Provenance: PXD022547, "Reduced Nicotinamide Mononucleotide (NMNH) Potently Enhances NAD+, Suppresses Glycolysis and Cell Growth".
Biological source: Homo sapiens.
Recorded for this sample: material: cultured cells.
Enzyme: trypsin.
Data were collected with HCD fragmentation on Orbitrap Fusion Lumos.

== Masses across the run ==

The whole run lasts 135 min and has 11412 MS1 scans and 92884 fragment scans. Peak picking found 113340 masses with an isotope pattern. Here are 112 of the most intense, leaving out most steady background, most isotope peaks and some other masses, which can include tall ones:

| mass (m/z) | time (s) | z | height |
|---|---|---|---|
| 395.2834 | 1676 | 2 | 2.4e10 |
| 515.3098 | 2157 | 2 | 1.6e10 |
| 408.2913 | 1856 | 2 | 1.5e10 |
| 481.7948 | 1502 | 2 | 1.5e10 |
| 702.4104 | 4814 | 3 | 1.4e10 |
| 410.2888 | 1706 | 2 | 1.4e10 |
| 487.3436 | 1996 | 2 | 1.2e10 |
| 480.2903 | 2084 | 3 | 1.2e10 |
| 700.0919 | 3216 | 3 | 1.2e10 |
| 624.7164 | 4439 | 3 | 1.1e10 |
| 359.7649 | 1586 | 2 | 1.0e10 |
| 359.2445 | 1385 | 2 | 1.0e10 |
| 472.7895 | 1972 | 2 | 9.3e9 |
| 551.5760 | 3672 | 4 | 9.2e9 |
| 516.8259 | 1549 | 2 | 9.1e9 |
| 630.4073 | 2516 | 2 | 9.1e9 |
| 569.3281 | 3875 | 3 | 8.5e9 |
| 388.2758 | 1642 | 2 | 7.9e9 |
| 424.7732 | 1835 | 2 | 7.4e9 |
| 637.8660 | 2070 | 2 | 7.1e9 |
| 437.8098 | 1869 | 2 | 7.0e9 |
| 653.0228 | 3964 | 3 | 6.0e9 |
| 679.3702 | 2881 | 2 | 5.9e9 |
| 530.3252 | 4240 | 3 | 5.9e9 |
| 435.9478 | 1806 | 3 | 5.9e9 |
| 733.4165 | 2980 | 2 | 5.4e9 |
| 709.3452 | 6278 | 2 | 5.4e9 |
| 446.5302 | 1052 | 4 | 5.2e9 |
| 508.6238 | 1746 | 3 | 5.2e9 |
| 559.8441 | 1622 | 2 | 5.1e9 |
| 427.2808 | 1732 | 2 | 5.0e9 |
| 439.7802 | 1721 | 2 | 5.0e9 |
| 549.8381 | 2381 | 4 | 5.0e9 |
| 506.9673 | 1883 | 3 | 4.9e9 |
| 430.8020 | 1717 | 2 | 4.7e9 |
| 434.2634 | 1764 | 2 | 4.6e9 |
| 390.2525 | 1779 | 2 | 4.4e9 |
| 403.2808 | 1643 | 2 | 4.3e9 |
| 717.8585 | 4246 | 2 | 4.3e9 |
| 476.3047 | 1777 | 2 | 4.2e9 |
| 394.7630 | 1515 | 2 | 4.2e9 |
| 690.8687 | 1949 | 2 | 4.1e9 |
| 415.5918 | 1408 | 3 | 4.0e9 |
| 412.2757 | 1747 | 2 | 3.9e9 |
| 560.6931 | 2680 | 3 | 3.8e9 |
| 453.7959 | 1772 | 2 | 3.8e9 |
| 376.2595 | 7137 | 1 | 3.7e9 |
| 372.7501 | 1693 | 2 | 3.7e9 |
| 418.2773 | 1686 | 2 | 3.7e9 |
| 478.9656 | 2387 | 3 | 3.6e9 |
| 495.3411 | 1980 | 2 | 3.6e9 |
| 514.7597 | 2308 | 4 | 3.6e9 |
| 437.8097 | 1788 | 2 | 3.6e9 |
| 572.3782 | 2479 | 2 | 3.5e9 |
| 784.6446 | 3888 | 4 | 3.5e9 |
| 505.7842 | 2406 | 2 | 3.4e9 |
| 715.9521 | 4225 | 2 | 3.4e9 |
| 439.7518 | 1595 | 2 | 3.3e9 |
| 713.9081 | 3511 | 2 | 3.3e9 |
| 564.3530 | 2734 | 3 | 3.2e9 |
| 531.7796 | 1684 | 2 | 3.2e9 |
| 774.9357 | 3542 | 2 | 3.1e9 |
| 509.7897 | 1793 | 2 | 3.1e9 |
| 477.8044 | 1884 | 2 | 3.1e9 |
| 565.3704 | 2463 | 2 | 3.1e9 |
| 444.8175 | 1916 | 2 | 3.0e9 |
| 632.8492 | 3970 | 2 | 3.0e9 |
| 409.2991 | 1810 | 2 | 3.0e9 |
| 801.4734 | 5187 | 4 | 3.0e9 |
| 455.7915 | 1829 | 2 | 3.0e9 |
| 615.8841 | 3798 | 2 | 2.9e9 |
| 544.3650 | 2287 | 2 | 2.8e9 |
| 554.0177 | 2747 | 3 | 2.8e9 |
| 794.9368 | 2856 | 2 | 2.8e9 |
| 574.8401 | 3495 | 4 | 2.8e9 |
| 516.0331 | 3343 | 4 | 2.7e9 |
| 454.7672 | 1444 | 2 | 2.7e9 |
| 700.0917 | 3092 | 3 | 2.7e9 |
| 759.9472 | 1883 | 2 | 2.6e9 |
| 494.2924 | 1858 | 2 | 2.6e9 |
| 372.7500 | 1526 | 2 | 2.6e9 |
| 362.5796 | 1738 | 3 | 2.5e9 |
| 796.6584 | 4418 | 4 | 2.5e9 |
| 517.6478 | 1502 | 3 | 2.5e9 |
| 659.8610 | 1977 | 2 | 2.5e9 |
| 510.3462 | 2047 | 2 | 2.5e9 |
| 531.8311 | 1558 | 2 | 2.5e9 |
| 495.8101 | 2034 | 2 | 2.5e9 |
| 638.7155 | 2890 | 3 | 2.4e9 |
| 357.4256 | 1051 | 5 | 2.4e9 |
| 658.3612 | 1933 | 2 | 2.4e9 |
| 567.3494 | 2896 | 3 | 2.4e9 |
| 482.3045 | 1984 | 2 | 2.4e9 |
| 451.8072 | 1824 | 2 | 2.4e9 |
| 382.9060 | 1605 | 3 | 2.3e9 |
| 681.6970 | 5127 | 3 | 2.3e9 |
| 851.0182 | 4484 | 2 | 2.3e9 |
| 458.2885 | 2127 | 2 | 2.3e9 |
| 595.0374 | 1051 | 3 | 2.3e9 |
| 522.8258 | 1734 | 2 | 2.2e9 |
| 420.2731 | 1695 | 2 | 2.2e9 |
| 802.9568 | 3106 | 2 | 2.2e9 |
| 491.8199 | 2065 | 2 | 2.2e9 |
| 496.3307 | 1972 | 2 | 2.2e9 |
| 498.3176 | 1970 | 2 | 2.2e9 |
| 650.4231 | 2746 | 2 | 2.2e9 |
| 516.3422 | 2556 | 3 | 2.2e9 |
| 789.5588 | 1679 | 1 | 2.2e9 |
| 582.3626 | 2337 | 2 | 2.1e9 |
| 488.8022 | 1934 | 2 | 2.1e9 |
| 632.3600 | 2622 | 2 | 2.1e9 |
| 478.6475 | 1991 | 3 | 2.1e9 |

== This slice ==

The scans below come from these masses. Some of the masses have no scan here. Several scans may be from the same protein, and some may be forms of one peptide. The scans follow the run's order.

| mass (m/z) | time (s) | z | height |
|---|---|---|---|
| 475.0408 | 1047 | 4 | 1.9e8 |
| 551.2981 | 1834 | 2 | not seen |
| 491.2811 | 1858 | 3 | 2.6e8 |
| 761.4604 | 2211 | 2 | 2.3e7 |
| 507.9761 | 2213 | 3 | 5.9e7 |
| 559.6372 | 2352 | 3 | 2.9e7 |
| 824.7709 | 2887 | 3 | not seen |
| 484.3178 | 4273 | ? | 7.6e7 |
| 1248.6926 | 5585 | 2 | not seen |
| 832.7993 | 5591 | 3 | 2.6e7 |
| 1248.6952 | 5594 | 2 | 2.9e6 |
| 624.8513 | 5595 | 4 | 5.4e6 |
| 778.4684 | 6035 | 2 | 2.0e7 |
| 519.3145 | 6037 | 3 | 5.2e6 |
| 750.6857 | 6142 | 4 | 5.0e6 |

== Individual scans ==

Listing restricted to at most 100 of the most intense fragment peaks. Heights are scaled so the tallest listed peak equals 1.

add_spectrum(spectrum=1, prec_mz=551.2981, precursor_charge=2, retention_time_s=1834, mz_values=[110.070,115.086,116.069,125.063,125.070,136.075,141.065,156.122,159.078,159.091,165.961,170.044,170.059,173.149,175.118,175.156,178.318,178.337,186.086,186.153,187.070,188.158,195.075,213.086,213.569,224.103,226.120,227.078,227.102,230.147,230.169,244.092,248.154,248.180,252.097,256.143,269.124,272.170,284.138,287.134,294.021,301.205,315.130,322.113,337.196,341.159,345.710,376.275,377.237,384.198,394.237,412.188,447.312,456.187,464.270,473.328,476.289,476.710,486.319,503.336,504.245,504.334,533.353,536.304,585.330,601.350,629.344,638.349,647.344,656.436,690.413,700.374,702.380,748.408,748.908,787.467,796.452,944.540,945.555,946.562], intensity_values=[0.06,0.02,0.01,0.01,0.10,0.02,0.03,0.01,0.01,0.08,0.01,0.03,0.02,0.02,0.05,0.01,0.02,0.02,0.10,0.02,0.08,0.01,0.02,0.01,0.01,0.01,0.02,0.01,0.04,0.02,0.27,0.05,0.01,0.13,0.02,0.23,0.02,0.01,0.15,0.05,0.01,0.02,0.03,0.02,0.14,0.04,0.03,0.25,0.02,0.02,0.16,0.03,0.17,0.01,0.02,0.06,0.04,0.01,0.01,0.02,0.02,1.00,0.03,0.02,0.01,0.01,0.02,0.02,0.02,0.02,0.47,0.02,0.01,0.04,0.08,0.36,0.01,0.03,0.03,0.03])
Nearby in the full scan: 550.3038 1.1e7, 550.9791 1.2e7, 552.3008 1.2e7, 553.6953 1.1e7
Marked peaks:
y1+ +K(tmt)	376.275
y2+ +A	447.312
y3+ +G	504.334
y4+ +W	690.413
y4++	345.710
y5+ +P	787.467
y5++	394.237
b3+ +AGG	186.086
b4+ +E	315.130
y4-NH3++	337.196
a4+	287.134
internal GE-CO	159.078
internal GE	187.070
internal EP	227.102
internal GGE	244.092
internal PW-CO	256.143
internal PW	284.138
internal PWG	341.159
immonium W	159.091
whole tag	230.169
Proposed peptides:
  AGGEPWGAK(tmt) - almost certain
Protein: Cell cycle and apoptosis regulator protein 2 (CCAR2, Q8N163)

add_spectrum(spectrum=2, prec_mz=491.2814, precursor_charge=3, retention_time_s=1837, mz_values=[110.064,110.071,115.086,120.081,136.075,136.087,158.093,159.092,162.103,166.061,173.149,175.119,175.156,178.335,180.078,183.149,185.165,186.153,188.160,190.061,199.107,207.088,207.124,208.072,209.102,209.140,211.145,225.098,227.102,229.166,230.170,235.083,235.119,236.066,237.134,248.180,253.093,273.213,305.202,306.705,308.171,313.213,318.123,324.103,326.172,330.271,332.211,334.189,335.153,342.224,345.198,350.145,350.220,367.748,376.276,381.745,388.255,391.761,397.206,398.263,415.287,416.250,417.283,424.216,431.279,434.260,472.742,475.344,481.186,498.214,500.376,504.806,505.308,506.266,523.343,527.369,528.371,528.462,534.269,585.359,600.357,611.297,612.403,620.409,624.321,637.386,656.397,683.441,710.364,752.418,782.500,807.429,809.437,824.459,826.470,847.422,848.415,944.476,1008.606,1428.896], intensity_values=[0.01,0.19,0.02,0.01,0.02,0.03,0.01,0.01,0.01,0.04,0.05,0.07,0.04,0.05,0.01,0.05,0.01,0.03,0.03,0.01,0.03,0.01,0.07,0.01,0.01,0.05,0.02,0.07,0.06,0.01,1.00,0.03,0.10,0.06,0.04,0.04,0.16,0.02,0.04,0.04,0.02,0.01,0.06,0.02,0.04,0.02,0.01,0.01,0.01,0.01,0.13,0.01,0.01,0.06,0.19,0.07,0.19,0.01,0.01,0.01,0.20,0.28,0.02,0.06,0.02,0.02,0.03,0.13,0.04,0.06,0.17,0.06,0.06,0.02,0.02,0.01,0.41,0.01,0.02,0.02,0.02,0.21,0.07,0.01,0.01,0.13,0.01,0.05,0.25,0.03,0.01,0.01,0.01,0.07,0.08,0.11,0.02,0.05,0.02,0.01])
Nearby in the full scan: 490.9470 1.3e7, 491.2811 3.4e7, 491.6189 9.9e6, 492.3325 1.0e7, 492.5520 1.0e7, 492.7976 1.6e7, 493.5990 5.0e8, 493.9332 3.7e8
Marked peaks:
y1+ +R	175.119
y2+ +C(cam)	335.153
y3+ +Y	498.214
y4+ +I	611.297
y5+ +V	710.364
y6+ +H	847.422
y6++	424.216
y7+ +P	944.476
y7++	472.742
b2+ +K(tmt)G	415.287
b3+ +L	528.371
b4++ +P	313.213
b5++ +H	381.745
b6++ +V	431.279
y1-NH3+	158.093
y2-NH3+	318.123
y3-NH3+	481.186
b2-NH3+	398.263
a1+	330.271
a3+	500.376
internal PHV	334.189
internal HVI	350.220
immonium H	110.071
immonium Y	136.075
whole tag	230.170
Proposed peptides:
  K(tmt)GLPHVIYC(cam)R - highly likely
  (tmt)-KGLPHVIYC(cam)R - less likely
Protein: Mothers against decapentaplegic homolog 2 (SMAD2, Q15796) (or a close relative)

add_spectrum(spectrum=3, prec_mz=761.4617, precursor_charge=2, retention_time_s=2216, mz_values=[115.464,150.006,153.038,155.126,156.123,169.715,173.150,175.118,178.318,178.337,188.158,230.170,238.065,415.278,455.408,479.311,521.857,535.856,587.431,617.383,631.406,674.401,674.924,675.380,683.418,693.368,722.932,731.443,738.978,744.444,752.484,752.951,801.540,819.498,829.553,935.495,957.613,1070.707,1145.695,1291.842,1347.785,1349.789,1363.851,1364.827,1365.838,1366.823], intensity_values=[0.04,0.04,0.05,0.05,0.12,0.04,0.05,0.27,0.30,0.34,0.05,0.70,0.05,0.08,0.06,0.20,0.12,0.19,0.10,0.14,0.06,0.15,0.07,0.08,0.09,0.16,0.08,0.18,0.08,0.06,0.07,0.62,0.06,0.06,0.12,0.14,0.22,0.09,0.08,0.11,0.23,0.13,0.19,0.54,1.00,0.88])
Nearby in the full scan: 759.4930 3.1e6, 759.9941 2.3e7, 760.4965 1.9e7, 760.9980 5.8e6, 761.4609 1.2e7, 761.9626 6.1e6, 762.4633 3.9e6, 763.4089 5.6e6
Marked peaks:
y1+ +R	175.118
y5+	693.368
y7+ +LE	935.495
b1+ +(tmt)-K(tmt)	587.431
b3+ +LE	829.553
b4+ +Q	957.613
b4++	479.311
b5+ +L	1070.707
b5++	535.856
b6++ +Y	617.383
b7+ +N	1347.785
b7++	674.401
parent-NH3++	752.951
whole tag	230.170
Proposed peptides:
  (tmt)-K(tmt)LEQLYNR - almost certain
Protein: DCN1-like protein 1 (DCUN1D1, Q96GG9)

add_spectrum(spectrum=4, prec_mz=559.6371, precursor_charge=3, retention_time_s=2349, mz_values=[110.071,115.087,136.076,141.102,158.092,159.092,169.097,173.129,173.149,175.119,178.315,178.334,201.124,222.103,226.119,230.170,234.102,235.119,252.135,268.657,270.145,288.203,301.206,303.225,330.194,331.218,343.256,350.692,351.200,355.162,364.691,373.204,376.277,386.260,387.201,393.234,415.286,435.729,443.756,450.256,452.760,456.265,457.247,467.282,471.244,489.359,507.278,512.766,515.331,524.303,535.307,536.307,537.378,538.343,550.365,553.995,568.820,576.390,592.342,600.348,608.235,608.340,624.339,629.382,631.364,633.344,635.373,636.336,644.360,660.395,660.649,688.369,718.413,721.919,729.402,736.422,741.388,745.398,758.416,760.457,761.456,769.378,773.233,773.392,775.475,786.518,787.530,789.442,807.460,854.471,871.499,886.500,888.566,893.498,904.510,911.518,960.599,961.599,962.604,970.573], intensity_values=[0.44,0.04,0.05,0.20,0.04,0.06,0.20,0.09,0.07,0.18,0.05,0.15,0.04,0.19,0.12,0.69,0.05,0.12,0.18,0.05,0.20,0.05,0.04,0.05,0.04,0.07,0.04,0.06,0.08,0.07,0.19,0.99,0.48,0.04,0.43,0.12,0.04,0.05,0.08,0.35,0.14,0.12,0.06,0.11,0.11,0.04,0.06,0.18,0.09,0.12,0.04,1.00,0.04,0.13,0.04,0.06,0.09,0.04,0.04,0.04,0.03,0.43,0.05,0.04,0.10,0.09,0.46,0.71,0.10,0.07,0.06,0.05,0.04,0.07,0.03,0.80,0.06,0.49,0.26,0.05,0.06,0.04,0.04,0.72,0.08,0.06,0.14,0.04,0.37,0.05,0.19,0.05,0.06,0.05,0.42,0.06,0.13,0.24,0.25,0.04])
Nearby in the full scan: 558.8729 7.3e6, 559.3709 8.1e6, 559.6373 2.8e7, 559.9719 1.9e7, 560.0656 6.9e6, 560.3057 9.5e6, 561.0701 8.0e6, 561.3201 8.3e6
Marked peaks:
y1+ +K(tmt)	376.277
y2+ +C(cam)	536.307
y2++	268.657
y3+ +V	635.373
y4+ +T	736.422
y5+ +A	807.460
y6+ +P	904.510
y6++	452.760
b1+ +(tmt)-Y	393.234
b2+ +G	450.256
b3+ +W	636.336
b4+ +H	773.392
b4++	387.201
b5++ +P	435.729
b6++ +A	471.244
y4-H2O+	718.413
y5-H2O+	789.442
y6-H2O+	886.500
y6-H2O++	443.756
b7-H2O++	512.766
a3+	608.340
a4+	745.398
internal PA-CO	141.102
internal PA	169.097
internal TV-CO	173.129
internal TV	201.124
internal HP	235.119
internal PAT-H2O	252.135
internal PAT	270.145
immonium H	110.071
immonium Y	136.076
immonium W	159.092
whole tag	230.170
Proposed peptides:
  (tmt)-YGWHPATVC(cam)K(tmt) - almost certain
Protein: Mothers against decapentaplegic homolog 2 (SMAD2, Q15796) (or a close relative)

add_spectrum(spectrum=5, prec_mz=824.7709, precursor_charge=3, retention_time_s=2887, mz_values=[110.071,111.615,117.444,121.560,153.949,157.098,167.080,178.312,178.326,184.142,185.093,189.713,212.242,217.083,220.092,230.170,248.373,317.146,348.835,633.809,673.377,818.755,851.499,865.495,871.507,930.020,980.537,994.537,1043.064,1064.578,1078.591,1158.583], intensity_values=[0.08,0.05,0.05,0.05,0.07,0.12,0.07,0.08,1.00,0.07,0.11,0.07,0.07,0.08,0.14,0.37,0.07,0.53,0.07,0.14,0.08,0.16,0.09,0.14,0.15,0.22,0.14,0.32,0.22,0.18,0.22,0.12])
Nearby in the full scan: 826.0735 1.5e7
Marked peaks:
y2+ +SN	220.092
y3+ +P	317.146
b6+	871.507
b11++	865.495
b12++ +E	930.020
b13++ +E	994.537
b14++ +P	1043.064
b15++ +A	1078.591
whole tag	230.170
Proposed peptides:
  VVEK(tmt)ADSWVEK(tmt)EEPAPSN - highly likely
Protein: Cell cycle and apoptosis regulator protein 2 (CCAR2, Q8N163)

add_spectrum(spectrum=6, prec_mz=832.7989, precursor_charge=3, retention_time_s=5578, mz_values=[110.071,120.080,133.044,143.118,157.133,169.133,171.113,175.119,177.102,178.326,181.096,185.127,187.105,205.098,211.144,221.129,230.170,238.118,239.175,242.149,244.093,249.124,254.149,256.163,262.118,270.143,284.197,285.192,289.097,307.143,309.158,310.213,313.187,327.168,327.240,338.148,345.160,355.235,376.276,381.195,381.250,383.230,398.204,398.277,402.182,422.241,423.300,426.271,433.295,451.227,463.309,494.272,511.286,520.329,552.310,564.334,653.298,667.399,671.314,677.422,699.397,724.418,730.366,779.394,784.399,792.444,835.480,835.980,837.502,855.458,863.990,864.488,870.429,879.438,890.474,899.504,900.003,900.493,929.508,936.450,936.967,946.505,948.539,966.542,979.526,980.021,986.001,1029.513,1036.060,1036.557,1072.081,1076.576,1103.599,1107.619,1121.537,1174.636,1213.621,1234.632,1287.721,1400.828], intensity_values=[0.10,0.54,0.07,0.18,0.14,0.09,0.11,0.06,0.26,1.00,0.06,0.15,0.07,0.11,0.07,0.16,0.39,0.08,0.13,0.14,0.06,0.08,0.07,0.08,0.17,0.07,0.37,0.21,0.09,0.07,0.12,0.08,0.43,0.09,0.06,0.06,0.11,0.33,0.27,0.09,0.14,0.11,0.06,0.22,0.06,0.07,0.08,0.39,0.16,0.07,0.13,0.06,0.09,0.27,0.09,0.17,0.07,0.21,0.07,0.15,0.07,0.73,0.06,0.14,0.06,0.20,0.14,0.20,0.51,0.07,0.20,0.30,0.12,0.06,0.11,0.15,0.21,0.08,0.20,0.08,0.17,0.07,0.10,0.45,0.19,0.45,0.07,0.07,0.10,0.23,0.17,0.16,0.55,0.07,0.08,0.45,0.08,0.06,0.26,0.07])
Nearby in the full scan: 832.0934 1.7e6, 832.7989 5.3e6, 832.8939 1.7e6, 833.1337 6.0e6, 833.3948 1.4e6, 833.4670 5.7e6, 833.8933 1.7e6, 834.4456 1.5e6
Marked peaks:
y1+ +K(tmt)	376.276
y2+ +S	463.309
y3+ +G	520.329
y4+ +F	667.399
y5+ +G	724.418
y6+ +I	837.502
y7+ +E	966.542
y8+ +H	1103.599
y8++	552.310
y9+ +A	1174.636
y10+ +L	1287.721
y11+ +L	1400.828
y14++ +PTA	835.480
y15++ +G	863.990
y16++ +A	899.504
y17++ +C(cam)	979.526
y18++ +I	1036.060
b2+ +GL	171.113
b3+ +I	284.197
b4+ +A	355.235
b5+ +A	426.271
b7+ +IC(cam)	699.397
y7-H2O+	948.539
b20-H2O++	980.021
a2+	143.118
a4+	327.240
a5+	398.277
internal IA-CO	157.133
internal GF-CO	177.102
internal IA	185.127
internal GF	205.098
internal IAA	256.163
internal GFG	262.118
internal PTA	270.143
internal C(cam)AG	289.097
internal AGPT	327.168
internal AHE	338.148
internal AIC(cam)	345.160
internal PTAL	383.230
internal IC(cam)AG	402.182
internal LAHE	451.227
immonium H	110.071
immonium F	120.080
immonium C(cam)	133.044
whole tag	230.170
y14++ M+1	835.980
y15++ M+1	864.488
y16++ M+1	900.003
y18++ M+1	1036.557
Proposed peptides:
  GLIAAIC(cam)AGPTALLAHEIGFGSK(tmt) - almost certain
Protein: Parkinson disease protein 7 (PARK7, Q99497)

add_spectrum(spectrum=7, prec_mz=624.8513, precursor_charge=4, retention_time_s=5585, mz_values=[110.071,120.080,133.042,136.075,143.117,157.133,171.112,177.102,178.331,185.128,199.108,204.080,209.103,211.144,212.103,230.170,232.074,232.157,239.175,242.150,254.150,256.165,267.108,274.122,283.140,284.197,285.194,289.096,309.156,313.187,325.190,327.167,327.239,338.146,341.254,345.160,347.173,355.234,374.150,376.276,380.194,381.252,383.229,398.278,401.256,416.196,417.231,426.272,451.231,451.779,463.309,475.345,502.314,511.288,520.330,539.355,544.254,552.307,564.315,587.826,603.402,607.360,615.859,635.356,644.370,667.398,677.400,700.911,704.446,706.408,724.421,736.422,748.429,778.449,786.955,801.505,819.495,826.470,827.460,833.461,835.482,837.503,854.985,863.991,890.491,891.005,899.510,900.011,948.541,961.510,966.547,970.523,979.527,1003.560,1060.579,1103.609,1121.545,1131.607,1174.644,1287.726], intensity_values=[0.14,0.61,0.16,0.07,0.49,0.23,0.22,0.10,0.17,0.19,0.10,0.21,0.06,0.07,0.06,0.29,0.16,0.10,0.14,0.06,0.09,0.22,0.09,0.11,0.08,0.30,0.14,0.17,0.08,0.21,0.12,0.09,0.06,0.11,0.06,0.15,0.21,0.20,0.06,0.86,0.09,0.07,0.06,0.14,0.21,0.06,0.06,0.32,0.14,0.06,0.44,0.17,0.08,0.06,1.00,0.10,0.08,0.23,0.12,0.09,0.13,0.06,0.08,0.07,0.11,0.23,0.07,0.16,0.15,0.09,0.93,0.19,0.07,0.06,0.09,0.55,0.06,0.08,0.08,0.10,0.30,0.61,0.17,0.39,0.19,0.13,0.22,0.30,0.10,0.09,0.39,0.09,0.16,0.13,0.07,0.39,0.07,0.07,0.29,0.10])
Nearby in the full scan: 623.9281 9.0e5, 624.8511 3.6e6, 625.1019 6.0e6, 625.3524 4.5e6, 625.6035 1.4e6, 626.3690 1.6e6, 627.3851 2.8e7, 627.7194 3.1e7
Same neutral mass as scan 6, at another charge and at about the same time. Shared peaks include scan 6's y8+, y8++, y9+, y10+, y14++, y15++, y16++ and y17++.
Marked peaks:
y1+ +K(tmt)	376.276
y2+ +S	463.309
y2++	232.157
y3+ +G	520.330
y4+ +F	667.398
y5+ +G	724.421
y6+ +I	837.503
y7+ +E	966.547
y8+ +H	1103.609
y8++	552.307
y9+ +A	1174.644
y9++	587.826
y10+ +L	1287.726
y10++	644.370
y11++ +L	700.911
y12++ +A	736.422
y13++ +T	786.955
y14++ +P	835.482
y15++ +G	863.991
y16++ +A	899.510
y17++ +C(cam)	979.527
b2+ +GL	171.112
b3+ +I	284.197
b4+ +A	355.234
b5+ +A	426.272
b6+ +I	539.355
y3-H2O+	502.314
y5-H2O+	706.408
y6-H2O+	819.495
y7-H2O+	948.541
y10-H2O++	635.356
y14-H2O++	826.470
y15-H2O++	854.985
y17-H2O++	970.523
a2+	143.117
a4+	327.239
a5+	398.278
internal IA-CO	157.133
internal IA	185.128
internal PT	199.108
internal C(cam)A-CO	204.080
internal AH	209.103
internal C(cam)A	232.074
internal IAA	256.165
internal HE	267.108
internal IC(cam)	274.122
internal C(cam)AG	289.096
internal AGPT	327.167
internal AHE	338.146
internal AIC(cam)	345.160
internal HEI	380.194
internal PTAL	383.229
internal AAIC(cam)	416.196
internal LAHE	451.231
immonium H	110.071
immonium F	120.080
immonium C(cam)	133.042
whole tag	230.170
y16++ M+1	900.011
Proposed peptides:
  GLIAAIC(cam)AGPTALLAHEIGFGSK(tmt) - almost certain
Protein: Parkinson disease protein 7 (PARK7, Q99497)

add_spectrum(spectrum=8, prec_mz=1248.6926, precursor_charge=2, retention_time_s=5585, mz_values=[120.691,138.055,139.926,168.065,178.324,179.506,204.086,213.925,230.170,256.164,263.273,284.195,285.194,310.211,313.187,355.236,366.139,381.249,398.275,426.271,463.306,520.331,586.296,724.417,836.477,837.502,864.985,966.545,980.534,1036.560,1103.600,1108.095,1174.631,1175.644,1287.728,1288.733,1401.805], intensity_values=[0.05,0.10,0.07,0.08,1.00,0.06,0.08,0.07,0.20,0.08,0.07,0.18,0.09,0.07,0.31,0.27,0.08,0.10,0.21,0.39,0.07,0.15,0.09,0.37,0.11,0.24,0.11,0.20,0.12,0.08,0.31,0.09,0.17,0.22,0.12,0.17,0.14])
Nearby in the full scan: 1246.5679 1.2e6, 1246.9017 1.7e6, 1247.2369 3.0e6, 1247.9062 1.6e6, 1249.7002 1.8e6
The same neutral mass as scan 6, at another charge and at about the same time. Shared peaks include scan 6's y2+, y3+, y5+, y6+, y7+, y8+, y9+ and y10+.
Marked peaks:
y2+ +SK(tmt)	463.306
y3+ +G	520.331
y5+ +GF	724.417
y6+ +I	837.502
y7+ +E	966.545
y8+ +H	1103.600
y9+ +A	1174.631
y10+ +L	1287.728
b3+ +GLI	284.195
b4+ +A	355.236
b5+ +A	426.271
a5+	398.275
internal IAA	256.164
whole tag	230.170
y9+ M+1	1175.644
y10+ M+1	1288.733
Proposed peptides:
  GLIAAIC(cam)AGPTALLAHEIGFGSK(tmt) - almost certain
Protein: Parkinson disease protein 7 (PARK7, Q99497)

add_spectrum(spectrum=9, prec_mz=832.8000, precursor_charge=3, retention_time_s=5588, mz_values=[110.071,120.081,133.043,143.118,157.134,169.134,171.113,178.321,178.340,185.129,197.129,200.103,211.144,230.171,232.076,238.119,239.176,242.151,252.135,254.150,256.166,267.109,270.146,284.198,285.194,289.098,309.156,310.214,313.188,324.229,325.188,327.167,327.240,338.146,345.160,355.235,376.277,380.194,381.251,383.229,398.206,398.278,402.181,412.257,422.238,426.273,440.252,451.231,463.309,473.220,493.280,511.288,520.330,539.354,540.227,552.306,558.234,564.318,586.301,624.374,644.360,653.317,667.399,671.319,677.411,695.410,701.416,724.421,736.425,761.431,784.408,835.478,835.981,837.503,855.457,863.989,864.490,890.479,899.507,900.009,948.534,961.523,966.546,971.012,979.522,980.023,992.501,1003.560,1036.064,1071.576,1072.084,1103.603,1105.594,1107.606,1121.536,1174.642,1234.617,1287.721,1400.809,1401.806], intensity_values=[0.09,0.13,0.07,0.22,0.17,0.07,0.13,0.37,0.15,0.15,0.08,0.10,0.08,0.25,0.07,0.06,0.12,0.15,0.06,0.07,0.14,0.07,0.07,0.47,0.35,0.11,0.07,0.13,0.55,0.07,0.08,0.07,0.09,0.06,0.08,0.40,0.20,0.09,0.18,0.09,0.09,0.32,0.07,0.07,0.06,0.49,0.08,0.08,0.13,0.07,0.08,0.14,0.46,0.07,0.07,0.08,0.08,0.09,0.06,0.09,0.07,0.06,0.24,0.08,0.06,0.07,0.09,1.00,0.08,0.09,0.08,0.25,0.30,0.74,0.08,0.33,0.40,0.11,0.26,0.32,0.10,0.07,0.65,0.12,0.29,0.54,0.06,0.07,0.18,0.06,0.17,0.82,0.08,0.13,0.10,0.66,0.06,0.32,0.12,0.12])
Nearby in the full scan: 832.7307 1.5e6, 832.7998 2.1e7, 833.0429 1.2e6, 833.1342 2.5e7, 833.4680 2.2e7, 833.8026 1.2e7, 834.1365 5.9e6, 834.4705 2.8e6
The same neutral mass as scan 7, at another charge and at about the same time. Shared peaks include that scan's y9+, y10+, y10++, y12++, y14++, y15++, y16++ and y17++.
Marked peaks:
y1+ +K(tmt)	376.277
y2+ +S	463.309
y3+ +G	520.330
y4+ +F	667.399
y5+ +G	724.421
y6+ +I	837.503
y7+ +E	966.546
y8+ +H	1103.603
y8++	552.306
y9+ +A	1174.642
y10+ +L	1287.721
y10++	644.360
y11+ +L	1400.809
y12++ +A	736.425
y14++ +PT	835.478
y15++ +G	863.989
y16++ +A	899.507
y17++ +C(cam)	979.522
y18++ +I	1036.064
y19++ +A	1071.576
b2+ +GL	171.113
b3+ +I	284.198
b4+ +A	355.235
b5+ +A	426.273
b6+ +I	539.354
y7-H2O+	948.534
y17-NH3++	971.012
b20-H2O++	980.023
a2+	143.118
a4+	327.240
a5+	398.278
internal IA-CO	157.134
internal IA	185.129
internal C(cam)A	232.076
internal PTA-H2O	252.135
internal IAA	256.166
internal HE	267.109
internal PTA	270.146
internal C(cam)AG	289.098
internal AGPT	327.167
internal AHE	338.146
internal AIC(cam)	345.160
internal HEI	380.194
internal PTAL	383.229
internal IC(cam)AG	402.181
internal LAHE	451.231
immonium H	110.071
immonium F	120.081
immonium C(cam)	133.043
whole tag	230.171
y14++ M+1	835.981
y15++ M+1	864.490
y16++ M+1	900.009
y11+ M+1	1401.806
Proposed peptides:
  GLIAAIC(cam)AGPTALLAHEIGFGSK(tmt) - almost certain
Protein: Parkinson disease protein 7 (PARK7, Q99497)

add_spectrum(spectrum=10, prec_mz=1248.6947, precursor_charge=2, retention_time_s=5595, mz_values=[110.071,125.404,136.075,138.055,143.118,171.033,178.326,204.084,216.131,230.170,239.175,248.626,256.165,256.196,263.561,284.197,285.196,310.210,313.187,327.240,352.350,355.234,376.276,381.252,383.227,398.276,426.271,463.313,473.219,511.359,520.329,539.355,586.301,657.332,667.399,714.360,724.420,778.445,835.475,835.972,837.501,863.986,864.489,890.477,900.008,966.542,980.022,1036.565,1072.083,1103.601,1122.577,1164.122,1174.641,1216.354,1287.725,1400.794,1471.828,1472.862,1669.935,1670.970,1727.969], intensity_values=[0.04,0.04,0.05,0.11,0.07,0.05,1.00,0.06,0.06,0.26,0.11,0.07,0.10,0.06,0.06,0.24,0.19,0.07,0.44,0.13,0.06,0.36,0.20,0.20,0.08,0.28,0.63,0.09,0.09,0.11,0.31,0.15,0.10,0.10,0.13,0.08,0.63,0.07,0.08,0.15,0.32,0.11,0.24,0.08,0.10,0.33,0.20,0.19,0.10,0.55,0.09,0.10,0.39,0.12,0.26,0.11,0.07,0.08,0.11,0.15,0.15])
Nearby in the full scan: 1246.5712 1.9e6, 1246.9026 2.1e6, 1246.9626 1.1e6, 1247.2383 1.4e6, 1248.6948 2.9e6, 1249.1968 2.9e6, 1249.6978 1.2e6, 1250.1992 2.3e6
Same neutral mass as scan 6, in a different charge state and at about the same time. The peaks in common include scan 6's y5+, y6+, y7+, y8+, y9+, y10+, y14++ and y15++.
Marked peaks:
y1+ +K(tmt)	376.276
y2+ +S	463.313
y3+ +G	520.329
y4+ +F	667.399
y5+ +G	724.420
y6+ +I	837.501
y7+ +E	966.542
y8+ +H	1103.601
y9+ +A	1174.641
y10+ +L	1287.725
y11+ +L	1400.794
y14+ +PTA	1669.935
y14++	835.475
y15++ +G	863.986
b3+ +GLI	284.197
b4+ +A	355.234
b5+ +A	426.271
b6+ +I	539.355
y13-NH3++	778.445
b20-H2O++	980.022
a2+	143.118
a4+	327.240
a5+	398.276
a6+	511.359
internal IAA	256.165
internal PTAL	383.227
immonium H	110.071
whole tag	230.170
y14++ M+1	835.972
Proposed peptides:
  GLIAAIC(cam)AGPTALLAHEIGFGSK(tmt) - almost certain
Protein: Parkinson disease protein 7 (PARK7, Q99497)

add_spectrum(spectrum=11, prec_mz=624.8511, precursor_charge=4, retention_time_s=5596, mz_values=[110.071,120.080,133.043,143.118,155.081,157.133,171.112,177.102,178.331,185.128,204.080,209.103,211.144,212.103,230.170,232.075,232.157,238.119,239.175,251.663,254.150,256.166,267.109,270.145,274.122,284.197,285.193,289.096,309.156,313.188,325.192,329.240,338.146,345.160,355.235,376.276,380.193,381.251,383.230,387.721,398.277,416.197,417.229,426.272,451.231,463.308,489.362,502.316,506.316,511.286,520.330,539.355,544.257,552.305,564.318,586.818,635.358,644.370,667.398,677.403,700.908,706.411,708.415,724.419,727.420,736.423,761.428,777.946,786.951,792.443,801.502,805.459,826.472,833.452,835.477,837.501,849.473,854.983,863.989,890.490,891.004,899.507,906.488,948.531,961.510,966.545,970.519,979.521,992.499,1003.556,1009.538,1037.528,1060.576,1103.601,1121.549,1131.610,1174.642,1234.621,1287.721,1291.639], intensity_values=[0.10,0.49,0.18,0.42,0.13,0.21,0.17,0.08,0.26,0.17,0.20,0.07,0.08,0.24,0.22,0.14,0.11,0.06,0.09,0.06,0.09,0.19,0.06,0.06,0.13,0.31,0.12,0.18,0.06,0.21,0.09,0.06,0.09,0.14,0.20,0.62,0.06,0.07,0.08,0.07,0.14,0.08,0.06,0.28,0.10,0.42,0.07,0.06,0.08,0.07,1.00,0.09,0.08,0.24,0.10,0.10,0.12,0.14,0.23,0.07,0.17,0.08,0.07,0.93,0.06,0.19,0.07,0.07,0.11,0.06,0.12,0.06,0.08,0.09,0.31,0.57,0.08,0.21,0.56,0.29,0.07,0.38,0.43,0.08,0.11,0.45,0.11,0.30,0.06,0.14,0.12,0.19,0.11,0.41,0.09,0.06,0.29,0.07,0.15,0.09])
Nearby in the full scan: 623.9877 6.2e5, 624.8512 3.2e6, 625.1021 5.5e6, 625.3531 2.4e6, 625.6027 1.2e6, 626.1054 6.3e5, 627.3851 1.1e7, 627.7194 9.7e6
The same neutral mass as scan 6, in a different charge state and at about the same time. Shared peaks include that scan's y8+, y8++, y9+, y10+, y14++, y15++, y16++ and y17++.
Marked peaks:
y1+ +K(tmt)	376.276
y2+ +S	463.308
y2++	232.157
y3+ +G	520.330
y4+ +F	667.398
y5+ +G	724.419
y6+ +I	837.501
y7+ +E	966.545
y8+ +H	1103.601
y8++	552.305
y9+ +A	1174.642
y10+ +L	1287.721
y10++	644.370
y11++ +L	700.908
y12++ +A	736.423
y13++ +T	786.951
y14++ +P	835.477
y15++ +G	863.989
y16++ +A	899.507
y17++ +C(cam)	979.521
b2+ +GL	171.112
b3+ +I	284.197
b4+ +A	355.235
b5+ +A	426.272
b6+ +I	539.355
y3-H2O+	502.316
y3-H2O++	251.663
y5-H2O+	706.411
y7-H2O+	948.531
y10-H2O++	635.358
y12-H2O++	727.420
y13-H2O++	777.946
y14-H2O++	826.472
y15-H2O++	854.983
y17-H2O++	970.519
b10-H2O+	906.488
a2+	143.118
a5+	398.277
internal GP	155.081
internal IA-CO	157.133
internal IA	185.128
internal C(cam)A-CO	204.080
internal AH	209.103
internal C(cam)A	232.075
internal IAA	256.166
internal HE	267.109
internal PTA	270.145
internal IC(cam)	274.122
internal C(cam)AG	289.096
internal AHE	338.146
internal AIC(cam)	345.160
internal HEI	380.193
internal PTAL	383.230
internal AAIC(cam)	416.197
internal LAHE	451.231
immonium H	110.071
immonium F	120.080
immonium C(cam)	133.043
whole tag	230.170
Proposed peptides:
  GLIAAIC(cam)AGPTALLAHEIGFGSK(tmt) - almost certain
Protein: Parkinson disease protein 7 (PARK7, Q99497)

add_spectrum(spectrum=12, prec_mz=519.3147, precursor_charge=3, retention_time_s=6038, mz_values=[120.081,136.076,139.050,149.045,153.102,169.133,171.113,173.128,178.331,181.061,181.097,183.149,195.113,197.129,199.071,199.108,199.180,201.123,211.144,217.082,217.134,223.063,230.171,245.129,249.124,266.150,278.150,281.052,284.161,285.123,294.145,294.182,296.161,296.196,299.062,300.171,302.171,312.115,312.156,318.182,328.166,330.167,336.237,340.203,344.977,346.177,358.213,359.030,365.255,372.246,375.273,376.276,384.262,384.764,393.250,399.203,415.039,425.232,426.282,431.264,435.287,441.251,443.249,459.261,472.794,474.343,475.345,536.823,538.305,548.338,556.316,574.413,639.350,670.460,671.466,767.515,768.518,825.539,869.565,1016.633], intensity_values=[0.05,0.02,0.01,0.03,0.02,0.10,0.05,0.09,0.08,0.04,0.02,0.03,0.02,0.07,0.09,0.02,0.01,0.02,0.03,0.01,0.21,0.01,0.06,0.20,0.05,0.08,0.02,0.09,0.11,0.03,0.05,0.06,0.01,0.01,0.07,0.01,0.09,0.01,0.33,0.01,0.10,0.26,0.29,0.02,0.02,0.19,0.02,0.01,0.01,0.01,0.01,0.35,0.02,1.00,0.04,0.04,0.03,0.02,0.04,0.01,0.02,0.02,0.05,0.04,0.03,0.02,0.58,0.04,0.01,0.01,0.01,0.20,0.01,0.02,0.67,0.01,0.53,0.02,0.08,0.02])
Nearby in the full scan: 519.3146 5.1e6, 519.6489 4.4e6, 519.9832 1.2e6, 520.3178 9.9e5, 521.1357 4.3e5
Marked peaks:
y1+ +K(tmt)	376.276
y2+ +V	475.345
y3+ +V	574.413
y4+ +P	671.466
y4++	336.237
y5+ +P	768.518
y5++	384.764
y6+ +T	869.565
y6++	435.287
y7+ +F	1016.633
b2+ +(ac)-SS	217.082
b3+ +I	330.167
b4+ +L	443.249
y6-H2O++	426.282
y8-H2O++	548.338
b2-H2O+	199.071
b3-H2O+	312.156
a3+	302.171
internal PV-CO	169.133
internal TP-CO	171.113
internal SI-CO	173.128
internal TP-H2O	181.097
internal LP-CO	183.149
internal PP	195.113
internal PV	197.129
internal TP	199.108
internal SI	201.123
internal LP	211.144
internal PF-CO	217.134
internal PF	245.129
internal FT	249.124
internal TPP-H2O	278.150
internal PPV	294.182
internal TPP	296.161
internal PVV	296.196
internal PFT-H2O	328.166
internal PFT	346.177
internal LPF	358.213
internal PPVV	393.250
internal LPFT	459.261
internal PFTPPV	639.350
immonium F	120.081
whole tag	230.171
Proposed peptides:
  (ac)-SSILPFTPPVVK(tmt) - almost certain
Protein: Mothers against decapentaplegic homolog 2 (SMAD2, Q15796)

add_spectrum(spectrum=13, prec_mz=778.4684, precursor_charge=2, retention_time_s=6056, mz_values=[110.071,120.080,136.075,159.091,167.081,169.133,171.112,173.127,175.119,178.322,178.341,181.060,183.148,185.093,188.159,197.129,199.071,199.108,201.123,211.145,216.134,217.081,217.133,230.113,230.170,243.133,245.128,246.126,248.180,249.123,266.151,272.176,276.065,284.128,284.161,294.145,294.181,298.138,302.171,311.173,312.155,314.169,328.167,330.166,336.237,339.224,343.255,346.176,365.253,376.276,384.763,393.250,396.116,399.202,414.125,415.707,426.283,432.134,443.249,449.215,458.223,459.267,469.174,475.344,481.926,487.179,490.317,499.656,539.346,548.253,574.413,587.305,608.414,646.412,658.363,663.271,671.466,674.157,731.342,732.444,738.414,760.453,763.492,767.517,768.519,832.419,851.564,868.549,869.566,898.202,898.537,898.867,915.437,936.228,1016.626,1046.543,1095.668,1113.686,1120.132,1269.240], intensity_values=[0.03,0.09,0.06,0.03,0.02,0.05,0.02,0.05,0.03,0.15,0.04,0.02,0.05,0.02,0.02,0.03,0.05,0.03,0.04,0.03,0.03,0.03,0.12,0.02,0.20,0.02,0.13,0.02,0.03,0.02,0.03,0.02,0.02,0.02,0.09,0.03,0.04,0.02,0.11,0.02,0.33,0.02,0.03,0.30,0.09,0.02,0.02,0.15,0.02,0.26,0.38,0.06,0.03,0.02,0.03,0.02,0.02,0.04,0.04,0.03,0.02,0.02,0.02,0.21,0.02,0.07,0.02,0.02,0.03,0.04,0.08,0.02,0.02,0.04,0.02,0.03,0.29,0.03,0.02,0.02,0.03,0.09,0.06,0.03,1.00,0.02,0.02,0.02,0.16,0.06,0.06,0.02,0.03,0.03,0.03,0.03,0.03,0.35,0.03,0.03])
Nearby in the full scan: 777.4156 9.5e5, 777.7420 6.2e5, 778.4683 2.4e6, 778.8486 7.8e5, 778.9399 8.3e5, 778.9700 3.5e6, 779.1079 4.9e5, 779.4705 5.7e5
The same neutral mass as scan 12, in a different charge state and at about the same time. Recurring here: scan 12's b4+, y1+, y2+, y3+, y4+, y5+, y6+ and y7+.
Marked peaks:
y1+ +K(tmt)	376.276
y2+ +V	475.344
y3+ +V	574.413
y4+ +P	671.466
y5+ +P	768.519
y6+ +T	869.566
y7+ +F	1016.626
y8+ +P	1113.686
b2+ +(ac)-SS	217.081
b3+ +I	330.166
b4+ +L	443.249
y6-H2O+	851.564
y6-H2O++	426.283
y8-H2O+	1095.668
b2-H2O+	199.071
b3-H2O+	312.155
a3+	302.171
internal PV-CO	169.133
internal TP-CO	171.112
internal SI-CO	173.127
internal LP-CO	183.148
internal PV	197.129
internal TP	199.108
internal SI	201.123
internal LP	211.145
internal PF-CO	217.133
internal PF	245.128
internal FT	249.123
internal PPV	294.181
internal PFT-H2O	328.167
internal PFT	346.176
internal PPVV	393.250
immonium F	120.080
whole tag	230.170
Proposed peptides:
  (ac)-SSILPFTPPVVK(tmt) - almost certain
Protein: Mothers against decapentaplegic homolog 2 (SMAD2, Q15796)

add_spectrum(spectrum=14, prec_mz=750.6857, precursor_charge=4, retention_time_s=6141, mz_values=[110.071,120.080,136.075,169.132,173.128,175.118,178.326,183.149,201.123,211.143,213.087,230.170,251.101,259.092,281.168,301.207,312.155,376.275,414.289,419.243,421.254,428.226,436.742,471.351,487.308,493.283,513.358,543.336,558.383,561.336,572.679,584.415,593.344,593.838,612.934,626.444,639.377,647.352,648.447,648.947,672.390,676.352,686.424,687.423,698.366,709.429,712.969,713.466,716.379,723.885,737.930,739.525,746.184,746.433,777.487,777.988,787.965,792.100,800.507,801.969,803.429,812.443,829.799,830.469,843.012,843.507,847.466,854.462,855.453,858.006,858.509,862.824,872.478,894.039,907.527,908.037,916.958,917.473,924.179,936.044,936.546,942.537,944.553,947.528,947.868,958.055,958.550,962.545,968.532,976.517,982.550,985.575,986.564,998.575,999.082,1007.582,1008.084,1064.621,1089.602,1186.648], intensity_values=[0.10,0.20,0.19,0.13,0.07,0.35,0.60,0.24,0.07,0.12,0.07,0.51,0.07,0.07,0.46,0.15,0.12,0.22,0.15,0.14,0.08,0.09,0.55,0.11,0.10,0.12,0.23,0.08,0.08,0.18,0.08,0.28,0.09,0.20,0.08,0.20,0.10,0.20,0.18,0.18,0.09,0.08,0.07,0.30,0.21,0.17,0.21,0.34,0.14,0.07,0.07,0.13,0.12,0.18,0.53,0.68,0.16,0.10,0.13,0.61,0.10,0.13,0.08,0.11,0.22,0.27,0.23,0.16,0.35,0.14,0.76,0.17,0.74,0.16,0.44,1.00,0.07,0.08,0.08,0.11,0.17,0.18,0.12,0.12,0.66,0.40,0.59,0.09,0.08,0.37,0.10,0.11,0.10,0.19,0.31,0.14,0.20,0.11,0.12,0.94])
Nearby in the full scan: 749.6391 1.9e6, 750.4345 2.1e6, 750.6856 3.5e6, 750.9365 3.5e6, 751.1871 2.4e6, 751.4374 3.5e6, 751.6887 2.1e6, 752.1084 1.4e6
Marked peaks:
y1+ +R	175.118
y4+ +VMR	561.336
y4++	281.168
y5+ +D	676.352
y7+ +PV	872.478
y7++	436.742
y8+ +I	985.575
y8++	493.283
y10++ +TV	593.344
b1+ +(tmt)-A	301.207
b2+ +L	414.289
b3+ +V	513.358
b4+ +I	626.444
b5+ +L	739.525
b7++ +AK(tmt)	584.415
b8++ +G	612.934
b9++ +A	648.447
b10++ +E	712.969
b11++ +E	777.487
b12++ +M	843.012
b13++ +E	907.527
b14++ +T	958.055
b15++ +V	1007.582
y7-H2O+	854.462
y7-NH3+	855.453
y7-NH3++	428.226
y8-NH3+	968.532
b15-H2O++	998.575
b15-NH3++	999.082
parent-NH3++++	746.184
internal PVD	312.155
internal PVDVMR	698.366
whole tag	230.170
b9++ M+1	648.947
b10++ M+1	713.466
parent-NH3++++ M+1	746.433
b11++ M+1	777.988
b12++ M+1	843.507
b13++ M+1	908.037
b14++ M+1	958.550
b15++ M+1	1008.084
Proposed peptides:
  (tmt)-ALVILAK(tmt)GAEEMETVIPVDVMRR at M+1 - almost certain
Protein: Parkinson disease protein 7 (PARK7, Q99497)

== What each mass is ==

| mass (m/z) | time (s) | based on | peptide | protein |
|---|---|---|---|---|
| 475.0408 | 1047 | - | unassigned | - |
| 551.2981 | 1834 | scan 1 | AGGEPWGAK(tmt) | CCAR2 |
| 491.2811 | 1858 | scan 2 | K(tmt)GLPHVIYC(cam)R (site uncertain) | SMAD2 (or a close relative) |
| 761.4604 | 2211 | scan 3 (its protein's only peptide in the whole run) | (tmt)-K(tmt)LEQLYNR | DCUN1D1 (rests on one peptide) |
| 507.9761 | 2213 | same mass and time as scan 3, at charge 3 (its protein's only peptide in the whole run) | (tmt)-K(tmt)LEQLYNR | DCUN1D1 (rests on one peptide) |
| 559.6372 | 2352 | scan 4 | (tmt)-YGWHPATVC(cam)K(tmt) | SMAD2 (or a close relative) |
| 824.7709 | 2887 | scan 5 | VVEK(tmt)ADSWVEK(tmt)EEPAPSN | CCAR2 |
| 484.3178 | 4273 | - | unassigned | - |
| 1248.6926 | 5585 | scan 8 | GLIAAIC(cam)AGPTALLAHEIGFGSK(tmt) | PARK7 |
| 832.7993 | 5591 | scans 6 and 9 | GLIAAIC(cam)AGPTALLAHEIGFGSK(tmt) | PARK7 |
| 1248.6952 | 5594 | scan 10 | GLIAAIC(cam)AGPTALLAHEIGFGSK(tmt) | PARK7 |
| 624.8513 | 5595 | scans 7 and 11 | GLIAAIC(cam)AGPTALLAHEIGFGSK(tmt) | PARK7 |
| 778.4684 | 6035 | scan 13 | (ac)-SSILPFTPPVVK(tmt) | SMAD2 |
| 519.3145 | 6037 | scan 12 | (ac)-SSILPFTPPVVK(tmt) | SMAD2 |
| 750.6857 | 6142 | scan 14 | (tmt)-ALVILAK(tmt)GAEEMETVIPVDVMRR at M+1 | PARK7 |

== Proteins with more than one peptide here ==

- Scans 1 and 5: 2 peptides of Cell cycle and apoptosis regulator protein 2 (CCAR2, Q8N163). These scans cover residues 207-215 and 906-923 of its 923 residues.
- Scans 2, 4, 12 and 13: 3 peptides of Mothers against decapentaplegic homolog 2 (SMAD2, Q15796). These scans cover residues 2-13, 121-130 and 366-375 of its 467 residues. 2 of the peptides could also come from a close relative.
- Scans 6, 7, 8, 9, 10, 11 and 14: 2 peptides of Parkinson disease protein 7 (PARK7, Q99497). These scans cover residues 6-28 and 100-122 of its 189 residues.